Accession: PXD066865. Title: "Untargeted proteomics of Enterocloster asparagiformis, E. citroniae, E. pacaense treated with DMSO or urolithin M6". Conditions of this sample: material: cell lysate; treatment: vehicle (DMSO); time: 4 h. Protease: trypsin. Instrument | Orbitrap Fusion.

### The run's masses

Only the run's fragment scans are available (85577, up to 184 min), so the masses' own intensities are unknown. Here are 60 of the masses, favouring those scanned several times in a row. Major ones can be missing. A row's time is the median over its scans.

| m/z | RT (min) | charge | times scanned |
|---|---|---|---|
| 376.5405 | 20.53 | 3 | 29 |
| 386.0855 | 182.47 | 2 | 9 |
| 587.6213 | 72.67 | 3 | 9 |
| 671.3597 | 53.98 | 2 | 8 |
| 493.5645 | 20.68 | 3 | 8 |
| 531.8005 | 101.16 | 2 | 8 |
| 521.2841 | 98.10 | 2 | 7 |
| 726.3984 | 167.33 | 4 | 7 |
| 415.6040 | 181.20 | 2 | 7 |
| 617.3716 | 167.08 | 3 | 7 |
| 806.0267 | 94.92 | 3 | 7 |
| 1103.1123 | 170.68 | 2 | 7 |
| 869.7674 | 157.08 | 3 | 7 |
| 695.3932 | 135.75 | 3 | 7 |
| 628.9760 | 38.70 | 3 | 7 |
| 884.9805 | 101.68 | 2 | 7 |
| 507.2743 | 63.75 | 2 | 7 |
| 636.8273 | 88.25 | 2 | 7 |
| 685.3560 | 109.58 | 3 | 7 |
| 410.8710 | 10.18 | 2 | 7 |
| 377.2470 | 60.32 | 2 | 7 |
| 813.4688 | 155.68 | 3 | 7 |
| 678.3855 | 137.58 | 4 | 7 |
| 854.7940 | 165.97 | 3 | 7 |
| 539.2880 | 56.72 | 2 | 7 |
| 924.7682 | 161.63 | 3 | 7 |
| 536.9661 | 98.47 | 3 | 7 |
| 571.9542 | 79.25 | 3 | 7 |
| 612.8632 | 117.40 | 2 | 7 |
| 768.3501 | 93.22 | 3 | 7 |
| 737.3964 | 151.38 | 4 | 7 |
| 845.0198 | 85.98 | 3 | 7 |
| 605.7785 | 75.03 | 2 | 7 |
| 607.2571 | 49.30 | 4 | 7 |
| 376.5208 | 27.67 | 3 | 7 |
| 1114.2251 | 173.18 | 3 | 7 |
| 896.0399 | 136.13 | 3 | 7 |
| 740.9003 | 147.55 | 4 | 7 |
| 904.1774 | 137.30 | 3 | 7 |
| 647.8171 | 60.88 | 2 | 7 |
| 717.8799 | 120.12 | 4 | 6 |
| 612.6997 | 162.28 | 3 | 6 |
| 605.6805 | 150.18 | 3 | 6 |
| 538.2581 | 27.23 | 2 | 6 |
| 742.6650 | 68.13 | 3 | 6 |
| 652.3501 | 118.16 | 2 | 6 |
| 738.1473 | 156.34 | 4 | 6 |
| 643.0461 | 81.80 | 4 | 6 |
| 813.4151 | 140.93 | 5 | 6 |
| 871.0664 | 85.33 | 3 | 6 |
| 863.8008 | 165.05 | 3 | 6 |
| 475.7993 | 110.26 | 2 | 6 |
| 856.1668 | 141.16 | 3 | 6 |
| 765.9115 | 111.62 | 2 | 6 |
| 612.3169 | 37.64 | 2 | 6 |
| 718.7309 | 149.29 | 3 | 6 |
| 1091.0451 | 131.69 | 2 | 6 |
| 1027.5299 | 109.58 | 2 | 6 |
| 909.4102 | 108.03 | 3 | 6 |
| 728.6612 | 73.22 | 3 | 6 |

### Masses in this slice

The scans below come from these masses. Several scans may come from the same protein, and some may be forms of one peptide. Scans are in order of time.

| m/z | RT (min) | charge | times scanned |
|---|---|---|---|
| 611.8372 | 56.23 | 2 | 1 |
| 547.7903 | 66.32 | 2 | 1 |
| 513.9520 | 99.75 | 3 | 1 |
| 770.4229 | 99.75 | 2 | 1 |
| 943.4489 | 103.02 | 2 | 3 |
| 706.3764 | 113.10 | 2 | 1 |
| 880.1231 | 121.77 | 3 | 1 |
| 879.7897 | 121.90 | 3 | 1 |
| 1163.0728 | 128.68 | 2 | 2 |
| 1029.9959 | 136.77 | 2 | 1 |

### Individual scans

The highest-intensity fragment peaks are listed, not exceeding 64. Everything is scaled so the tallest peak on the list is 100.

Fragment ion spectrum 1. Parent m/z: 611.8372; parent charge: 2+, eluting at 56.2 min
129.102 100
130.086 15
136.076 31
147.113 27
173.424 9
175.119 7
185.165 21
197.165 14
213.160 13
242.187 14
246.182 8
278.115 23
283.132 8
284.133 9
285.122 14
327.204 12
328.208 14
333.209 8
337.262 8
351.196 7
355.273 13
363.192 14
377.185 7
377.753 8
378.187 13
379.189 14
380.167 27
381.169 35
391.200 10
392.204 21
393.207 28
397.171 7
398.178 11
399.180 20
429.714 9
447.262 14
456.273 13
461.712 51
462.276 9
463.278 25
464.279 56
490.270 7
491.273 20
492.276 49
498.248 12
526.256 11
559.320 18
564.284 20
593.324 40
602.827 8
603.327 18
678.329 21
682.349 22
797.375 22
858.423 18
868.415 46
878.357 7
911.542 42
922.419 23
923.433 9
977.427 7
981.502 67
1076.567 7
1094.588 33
Identified fragments: y1 (147.113); y3 (363.192); y4 (526.256); y6 (682.349); y7 (797.375); y8 (868.415); y9 (981.502); y10 (1094.588); b2 (242.187); b3 (355.273); b10 (1076.567); y1-H2O (129.102); y1-NH3 (130.086); b3-H2O (337.262); p-H2O++ (602.827); p-NH3++ (603.327); imm. Y (136.076)
Candidates, best first:
  KLIADGVYSEK - firm
Likely interfering peptide: TKRPVSLEPM[Oxidation]NPYER, 3+, precursor 611.65. Ions: y1 (175.119); y4 (564.284); y5 (678.329); b8 (911.542); y7 (922.419)

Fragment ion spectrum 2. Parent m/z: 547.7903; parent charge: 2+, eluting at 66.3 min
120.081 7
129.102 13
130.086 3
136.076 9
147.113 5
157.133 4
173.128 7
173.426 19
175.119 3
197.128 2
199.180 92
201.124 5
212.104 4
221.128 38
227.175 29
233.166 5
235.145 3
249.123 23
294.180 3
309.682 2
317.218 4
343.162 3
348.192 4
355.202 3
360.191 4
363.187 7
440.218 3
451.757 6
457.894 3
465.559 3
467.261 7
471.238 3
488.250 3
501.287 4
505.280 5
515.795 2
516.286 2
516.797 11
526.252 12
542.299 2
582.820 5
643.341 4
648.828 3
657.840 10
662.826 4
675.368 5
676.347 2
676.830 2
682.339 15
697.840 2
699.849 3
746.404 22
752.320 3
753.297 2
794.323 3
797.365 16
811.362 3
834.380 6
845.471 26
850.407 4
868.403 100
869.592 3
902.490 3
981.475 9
Compared with scan 1, the neutral mass is about 128.09 Da lighter. Shared peaks include that scan's y1, y3, y4, y6, y7 and y8. Moved by the same mass: that scan's b3 to 227.175 (b2 here).
Identified fragments: y1 (147.113); y3 (363.187); y4 (526.252); y6 (682.339); y7 (797.365); y8 (868.403); b2 (227.175); y1-H2O (129.102); y1-NH3 (130.086); a2 (199.180); int. ADGV (343.162); imm. Y (136.076)
Candidates, best first:
  LIADGVYSEK - firm
Likely interfering peptide: TFVAQTEGLK, 2+, precursor 547.30. Ions: b2 (249.123); y3 (317.218); b3 (348.192); y6 (675.368); y7 (746.404); y8 (845.471)

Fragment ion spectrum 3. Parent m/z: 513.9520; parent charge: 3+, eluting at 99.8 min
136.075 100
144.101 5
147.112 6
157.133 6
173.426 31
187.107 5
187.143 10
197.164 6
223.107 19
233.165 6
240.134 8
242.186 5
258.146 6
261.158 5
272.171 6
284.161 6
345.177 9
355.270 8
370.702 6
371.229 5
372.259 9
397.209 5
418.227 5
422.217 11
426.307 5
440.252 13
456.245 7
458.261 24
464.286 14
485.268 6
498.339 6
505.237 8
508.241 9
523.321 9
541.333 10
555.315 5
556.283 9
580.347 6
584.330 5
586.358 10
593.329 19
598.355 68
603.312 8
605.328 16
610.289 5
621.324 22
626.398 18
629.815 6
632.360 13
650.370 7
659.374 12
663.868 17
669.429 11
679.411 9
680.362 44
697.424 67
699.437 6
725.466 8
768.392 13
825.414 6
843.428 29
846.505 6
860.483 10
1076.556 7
Compared with scan 1, the neutral mass is about 317.17 Da heavier. The peaks in common include scan 1's b2, b3 and b10. Moved by the same mass: that scan's y1 to 464.286 (y4 here), y3 to 680.362 (y6 here), y4 to 843.428 (y7 here).
Identified fragments: y2 (223.107); y4 (464.286); y5 (593.329); y6 (680.362); y7 (843.428); y7++ (422.217); b2 (242.186); b3 (355.270); b4 (426.307); b5 (541.333); b6 (598.355); b7 (697.424); b8 (860.483); b10 (1076.556); b12++ (659.374); y7-H2O (825.414); b5-H2O (523.321); b6-H2O (580.347); b7-H2O (679.411); b12-H2O++ (650.370); a7 (669.429); int. LF-CO (233.165); int. EK-H2O (240.134); int. EK (258.146); int. LF (261.158); int. SEK (345.177); int. EKL (371.229); int. SEKL (458.261); int. YSEK (508.241); imm. Y (136.075)
Candidates, best first:
  KLIADGVYSEKLFG - firm

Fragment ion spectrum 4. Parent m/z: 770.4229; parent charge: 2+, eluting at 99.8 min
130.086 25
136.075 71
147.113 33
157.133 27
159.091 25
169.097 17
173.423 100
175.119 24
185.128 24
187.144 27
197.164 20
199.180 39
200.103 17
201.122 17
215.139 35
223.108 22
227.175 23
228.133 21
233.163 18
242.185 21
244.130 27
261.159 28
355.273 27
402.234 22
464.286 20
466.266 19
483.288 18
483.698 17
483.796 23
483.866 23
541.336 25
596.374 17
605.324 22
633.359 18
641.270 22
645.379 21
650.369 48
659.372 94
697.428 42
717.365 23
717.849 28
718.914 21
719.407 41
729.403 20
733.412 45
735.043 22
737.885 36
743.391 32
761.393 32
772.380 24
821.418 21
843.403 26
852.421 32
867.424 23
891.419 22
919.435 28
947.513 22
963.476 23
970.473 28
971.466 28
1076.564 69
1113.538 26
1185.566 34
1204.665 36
Same neutral mass as scan 3, at another charge and at about the same time. Shared peaks include scan 3's b2, b3, b5, b7, b10, b12++, y2 and y4.
Identified fragments: y2 (223.108); y4 (464.286); y11 (1185.566); b2 (242.185); b3 (355.273); b5 (541.336); b7 (697.428); b9 (947.513); b10 (1076.564); b11 (1204.665); b12++ (659.372); b12-H2O++ (650.369); imm. Y (136.075)
Candidates, best first:
  KLIADGVYSEKLFG - firm

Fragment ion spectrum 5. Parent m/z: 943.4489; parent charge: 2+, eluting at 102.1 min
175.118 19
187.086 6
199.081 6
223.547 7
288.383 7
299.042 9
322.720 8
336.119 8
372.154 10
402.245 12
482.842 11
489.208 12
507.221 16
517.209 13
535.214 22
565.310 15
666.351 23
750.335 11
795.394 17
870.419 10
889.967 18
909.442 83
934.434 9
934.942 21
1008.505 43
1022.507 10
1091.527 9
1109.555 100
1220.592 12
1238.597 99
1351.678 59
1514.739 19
Identified fragments: y1 (175.118); y3 (402.245); y4 (565.310); y5 (666.351); y6 (795.394); y7 (909.442); y8 (1008.505); y9 (1109.555); y10 (1238.597); y11 (1351.678); y12 (1514.739); b5 (372.154); b6 (535.214); y9-H2O (1091.527); y10-H2O (1220.592); y15-H2O++ (870.419); b6-H2O (517.209); a6 (507.221); p-H2O++ (934.434); p-NH3++ (934.942); int. DGY (336.119)
Candidates, best first:
  AGADGYLETVNETYNIR - firm

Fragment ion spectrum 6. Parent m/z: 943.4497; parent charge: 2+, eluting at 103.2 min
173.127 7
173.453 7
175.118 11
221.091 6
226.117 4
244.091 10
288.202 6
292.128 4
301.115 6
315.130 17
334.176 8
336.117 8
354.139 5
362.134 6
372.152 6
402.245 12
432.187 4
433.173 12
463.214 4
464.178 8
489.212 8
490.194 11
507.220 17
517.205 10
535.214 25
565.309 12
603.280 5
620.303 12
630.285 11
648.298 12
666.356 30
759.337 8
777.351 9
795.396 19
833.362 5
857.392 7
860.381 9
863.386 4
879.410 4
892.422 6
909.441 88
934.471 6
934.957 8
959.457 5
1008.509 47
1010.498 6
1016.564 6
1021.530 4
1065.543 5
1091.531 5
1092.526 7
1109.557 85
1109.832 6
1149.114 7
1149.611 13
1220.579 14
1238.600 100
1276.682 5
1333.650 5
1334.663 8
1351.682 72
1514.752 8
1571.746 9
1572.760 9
Same precursor as scan 5. Recurring here: that scan's y5, y6, y7, y8, y9, y10, y11 and y12.
Identified fragments: y1 (175.118); y2 (288.202); y3 (402.245); y4 (565.309); y5 (666.356); y6 (795.396); y7 (909.441); y8 (1008.509); y9 (1109.557); y10 (1238.600); y11 (1351.682); y12 (1514.752); b4 (315.130); b5 (372.152); b6 (535.214); b7 (648.298); y7-NH3 (892.422); y9-NH3 (1092.526); y10-H2O (1220.579); y11-NH3 (1334.663); b5-H2O (354.139); b6-H2O (517.205); b7-H2O (630.285); b8-H2O (759.337); b9-H2O (860.381); a6 (507.220); a7 (620.303); int. GY (221.091); int. NE (244.091); int. GADG (301.115); int. GYL (334.176); int. DGY (336.117); int. GYLE (463.214)
Candidates, best first:
  AGADGYLETVNETYNIR - firm

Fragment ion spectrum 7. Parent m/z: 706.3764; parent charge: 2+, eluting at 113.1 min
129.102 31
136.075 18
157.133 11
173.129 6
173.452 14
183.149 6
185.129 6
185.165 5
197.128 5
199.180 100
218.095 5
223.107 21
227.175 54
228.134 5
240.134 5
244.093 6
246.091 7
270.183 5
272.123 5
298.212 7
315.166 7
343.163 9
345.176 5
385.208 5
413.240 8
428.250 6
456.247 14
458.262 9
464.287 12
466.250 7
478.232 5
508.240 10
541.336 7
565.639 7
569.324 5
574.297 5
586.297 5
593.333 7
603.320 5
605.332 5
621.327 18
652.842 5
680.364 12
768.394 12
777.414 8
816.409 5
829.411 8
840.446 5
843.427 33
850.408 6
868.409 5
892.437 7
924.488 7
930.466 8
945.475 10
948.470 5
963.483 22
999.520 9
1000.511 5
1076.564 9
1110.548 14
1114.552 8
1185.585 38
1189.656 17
Compared with scan 4, this peptide measures about 128.09 Da lighter. Shared peaks include that scan's y2, y4 and y11. Shifted by that mass: scan 4's b3 to 227.175 (b2 here), b5 to 413.240 (b4 here), b7 to 569.324 (b6 here), b10 to 948.470 (b9 here), b11 to 1076.564 (b10 here).
Identified fragments: y2 (223.107); y4 (464.287); y5 (593.333); y6 (680.364); y7 (843.427); y9 (999.520); y10 (1114.552); y11 (1185.585); b2 (227.175); b3 (298.212); b4 (413.240); b6 (569.324); b9 (948.470); b10 (1076.564); b11 (1189.656); y8-H2O (924.488); b9-H2O (930.466); a2 (199.180); a6 (541.336); int. IA-CO (157.133); int. IA (185.129); int. ADG (244.093); int. DGV (272.123); int. ADGV (343.163); int. SEK (345.176); int. SEKL (458.262); int. YSEK (508.240); imm. Y (136.075)
Candidates, best first:
  LIADGVYSEKLFG - firm

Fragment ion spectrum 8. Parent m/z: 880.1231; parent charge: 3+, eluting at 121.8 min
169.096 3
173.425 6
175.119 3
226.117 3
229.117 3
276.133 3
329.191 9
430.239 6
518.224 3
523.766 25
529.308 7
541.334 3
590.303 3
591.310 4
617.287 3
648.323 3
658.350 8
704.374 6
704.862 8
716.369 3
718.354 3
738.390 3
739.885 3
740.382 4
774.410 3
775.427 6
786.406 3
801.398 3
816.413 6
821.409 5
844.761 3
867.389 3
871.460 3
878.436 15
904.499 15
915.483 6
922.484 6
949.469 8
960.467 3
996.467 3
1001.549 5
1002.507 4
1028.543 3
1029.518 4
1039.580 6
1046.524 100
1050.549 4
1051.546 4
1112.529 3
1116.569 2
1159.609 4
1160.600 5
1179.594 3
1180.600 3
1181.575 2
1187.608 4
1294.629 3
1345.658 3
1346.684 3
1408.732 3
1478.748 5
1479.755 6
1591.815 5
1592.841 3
Identified fragments: y1 (175.119); y3 (329.191); y4 (430.239); y5 (529.308); y6 (658.350); y7 (821.409); y8 (878.436); y9 (949.469); y10 (1046.524); y10++ (523.766); y11 (1159.609); y13 (1345.658); b5 (541.334); b7 (775.427); b9 (1050.549); b10 (1179.594); b10++ (590.303); b13 (1478.748); b13++ (739.885); b14 (1591.815); b8-H2O (904.499); b16-H2O++ (871.460); int. PA (169.096); int. PAG (226.117); int. VE (229.117); int. FQ (276.133); int. PAGYE (518.224); int. PAGYEV (617.287); b13++ isotope (740.382); b9 isotope (1051.546); b10 isotope (1180.600); b13 isotope (1479.755)
Candidates, best first:
  IAKVEYAFQELDALPAGYEVTPGR at M+1 - firm

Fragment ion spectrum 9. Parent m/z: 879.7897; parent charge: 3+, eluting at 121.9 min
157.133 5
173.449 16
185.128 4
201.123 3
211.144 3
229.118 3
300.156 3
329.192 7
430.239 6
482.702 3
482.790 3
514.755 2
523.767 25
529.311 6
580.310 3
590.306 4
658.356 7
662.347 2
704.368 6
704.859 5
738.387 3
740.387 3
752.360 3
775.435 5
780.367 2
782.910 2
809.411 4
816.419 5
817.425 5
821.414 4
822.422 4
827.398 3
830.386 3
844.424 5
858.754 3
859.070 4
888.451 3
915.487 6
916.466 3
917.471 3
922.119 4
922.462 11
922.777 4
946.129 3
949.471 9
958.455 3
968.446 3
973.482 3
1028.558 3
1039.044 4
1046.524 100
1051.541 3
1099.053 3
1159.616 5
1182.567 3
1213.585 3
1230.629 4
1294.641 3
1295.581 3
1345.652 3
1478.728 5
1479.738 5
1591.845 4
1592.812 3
Identified fragments: y3 (329.192); y4 (430.239); y5 (529.311); y6 (658.356); y7 (821.414); y9 (949.471); y10 (1046.524); y10++ (523.767); y11 (1159.616); y11++ (580.310); y12 (1230.629); y13 (1345.652); b2 (185.128); b7 (775.435); b10++ (590.306); b12++ (704.368); b13 (1478.728); b14 (1591.845); y10-H2O++ (514.755); a2 (157.133); int. VT (201.123); int. LP (211.144); int. VE (229.118); int. LDA (300.156); b13 isotope (1479.738)
Candidates, best first:
  IAKVEYAFQELDALPAGYEVTPGR - firm

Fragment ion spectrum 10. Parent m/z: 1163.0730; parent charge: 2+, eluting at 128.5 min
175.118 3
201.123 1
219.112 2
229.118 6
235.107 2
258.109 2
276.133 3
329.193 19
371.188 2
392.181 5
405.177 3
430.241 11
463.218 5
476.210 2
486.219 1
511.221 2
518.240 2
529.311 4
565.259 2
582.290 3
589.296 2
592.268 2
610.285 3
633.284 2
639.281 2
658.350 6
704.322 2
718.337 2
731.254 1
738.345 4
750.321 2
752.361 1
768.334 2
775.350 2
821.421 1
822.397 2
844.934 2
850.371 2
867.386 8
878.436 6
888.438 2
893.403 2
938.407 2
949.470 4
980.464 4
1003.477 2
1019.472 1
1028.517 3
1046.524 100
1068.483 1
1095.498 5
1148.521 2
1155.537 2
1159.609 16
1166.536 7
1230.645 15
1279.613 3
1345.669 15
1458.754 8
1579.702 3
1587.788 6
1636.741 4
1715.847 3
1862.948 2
Against scan 9, the neutral mass is about 312.22 Da lighter. Recurring here: that scan's y5, y6, y7, y9, y10, y11, y12 and y13. Moved by the same mass: that scan's b7 to 463.218 (b4 here), b13 to 1166.536 (b10 here), b14 to 1279.613 (b11 here).
Identified fragments: y1 (175.118); y3 (329.193); y4 (430.241); y5 (529.311); y6 (658.350); y7 (821.421); y8 (878.436); y9 (949.470); y10 (1046.524); y11 (1159.609); y12 (1230.645); y13 (1345.669); y14 (1458.754); y15 (1587.788); y16 (1715.847); b2 (229.118); b3 (392.181); b4 (463.218); b5 (610.285); b6 (738.345); b7 (867.386); b8 (980.464); b9 (1095.498); b10 (1166.536); b11 (1279.613); y10-H2O (1028.517); b10-H2O (1148.521); a2 (201.123); a5 (582.290); int. AF (219.112); int. YA (235.107); int. QE (258.109); int. FQ (276.133); int. FQE (405.177); int. AFQE (476.210); int. QELD (486.219); int. EYAF (511.221)
Candidates, best first:
  VEYAFQELDALPAGYEVTPGR - firm

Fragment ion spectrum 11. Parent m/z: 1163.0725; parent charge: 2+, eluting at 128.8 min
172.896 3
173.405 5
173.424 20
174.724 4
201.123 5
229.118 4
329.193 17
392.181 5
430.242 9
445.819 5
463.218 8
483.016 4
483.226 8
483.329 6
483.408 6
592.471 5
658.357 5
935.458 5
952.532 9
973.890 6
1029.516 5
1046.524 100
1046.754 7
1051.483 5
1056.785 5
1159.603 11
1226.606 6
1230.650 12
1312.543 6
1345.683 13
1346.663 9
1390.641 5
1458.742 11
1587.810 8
The same precursor as scan 10 and at about the same time. The peaks in common include that scan's y4, y6, y10, y11, y12, y13, y14 and y15.
Identified fragments: y3 (329.193); y4 (430.242); y6 (658.357); y10 (1046.524); y11 (1159.603); y12 (1230.650); y13 (1345.683); y14 (1458.742); y15 (1587.810); b2 (229.118); b3 (392.181); b4 (463.218); a2 (201.123)
Candidates, best first:
  VEYAFQELDALPAGYEVTPGR - firm

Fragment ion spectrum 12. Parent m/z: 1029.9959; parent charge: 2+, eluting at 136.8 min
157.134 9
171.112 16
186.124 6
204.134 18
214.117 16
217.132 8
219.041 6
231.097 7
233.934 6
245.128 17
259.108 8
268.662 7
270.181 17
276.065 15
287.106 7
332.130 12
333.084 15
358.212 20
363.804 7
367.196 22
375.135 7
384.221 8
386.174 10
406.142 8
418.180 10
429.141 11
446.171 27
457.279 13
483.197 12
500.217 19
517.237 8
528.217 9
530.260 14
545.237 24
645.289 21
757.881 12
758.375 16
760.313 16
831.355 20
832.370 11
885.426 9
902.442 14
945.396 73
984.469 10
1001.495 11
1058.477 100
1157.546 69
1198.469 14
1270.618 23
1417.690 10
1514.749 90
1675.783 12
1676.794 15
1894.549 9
Identified fragments: y2 (204.134); y3 (367.196); y4 (530.260); y5 (645.289); y6 (760.313); y7 (831.355); y8 (945.396); y9 (1058.477); y10 (1157.546); y11 (1270.618); y12 (1417.690); y13 (1514.749); y13++ (757.881); y14 (1675.783); b2 (171.112); b3 (270.181); b4 (384.221); b5 (545.237); b8 (902.442); y2-H2O (186.124); b5-NH3 (528.217); b8-NH3 (885.426); int. VN (214.117); int. PF-CO (217.132); int. PF (245.128); int. NC[+58.0055] (276.065); int. PFL (358.212); int. VNC[+58.0055] (375.135); int. C[+58.0055]PF (406.142); int. PFLV (457.279); y13++ isotope (758.375); y14 isotope (1676.794)
Candidates, best first:
  GLVNC[+58.0055]PFLVINADDYYGK - good

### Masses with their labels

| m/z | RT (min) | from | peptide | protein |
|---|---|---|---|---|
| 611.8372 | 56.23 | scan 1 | KLIADGVYSEK | Nucleotidyl transferase domain-containing protein (C0CT71) |
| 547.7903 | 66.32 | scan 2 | LIADGVYSEK | Nucleotidyl transferase domain-containing protein (C0CT71) |
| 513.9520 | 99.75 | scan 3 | KLIADGVYSEKLFG | Nucleotidyl transferase domain-containing protein (C0CT71) |
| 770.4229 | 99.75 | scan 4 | KLIADGVYSEKLFG | Nucleotidyl transferase domain-containing protein (C0CT71) |
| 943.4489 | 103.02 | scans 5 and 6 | AGADGYLETVNETYNIR | Nucleotidyl transferase domain-containing protein (C0CT71) |
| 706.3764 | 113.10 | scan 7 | LIADGVYSEKLFG | Nucleotidyl transferase domain-containing protein (C0CT71) |
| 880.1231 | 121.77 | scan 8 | IAKVEYAFQELDALPAGYEVTPGR at M+1 | Nucleotidyl transferase domain-containing protein (C0CT71) |
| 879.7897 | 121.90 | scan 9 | IAKVEYAFQELDALPAGYEVTPGR | Nucleotidyl transferase domain-containing protein (C0CT71) |
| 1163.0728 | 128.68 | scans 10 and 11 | VEYAFQELDALPAGYEVTPGR | Nucleotidyl transferase domain-containing protein (C0CT71) |
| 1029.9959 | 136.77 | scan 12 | GLVNC[+58.0055]PFLVINADDYYGK | Nucleotidyl transferase domain-containing protein (C0CT71) |

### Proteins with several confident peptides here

- Scans 1, 2, 3, 4, 5, 6, 7, 8, 9, 10, 11 and 12: 8 peptides of Nucleotidyl transferase domain-containing protein (CLOSTASPAR_00169, C0CT71, [Clostridium] asparagiforme). These scans cover residues 73-96, 111-128, 175-191 and 294-307 of its 307 residues.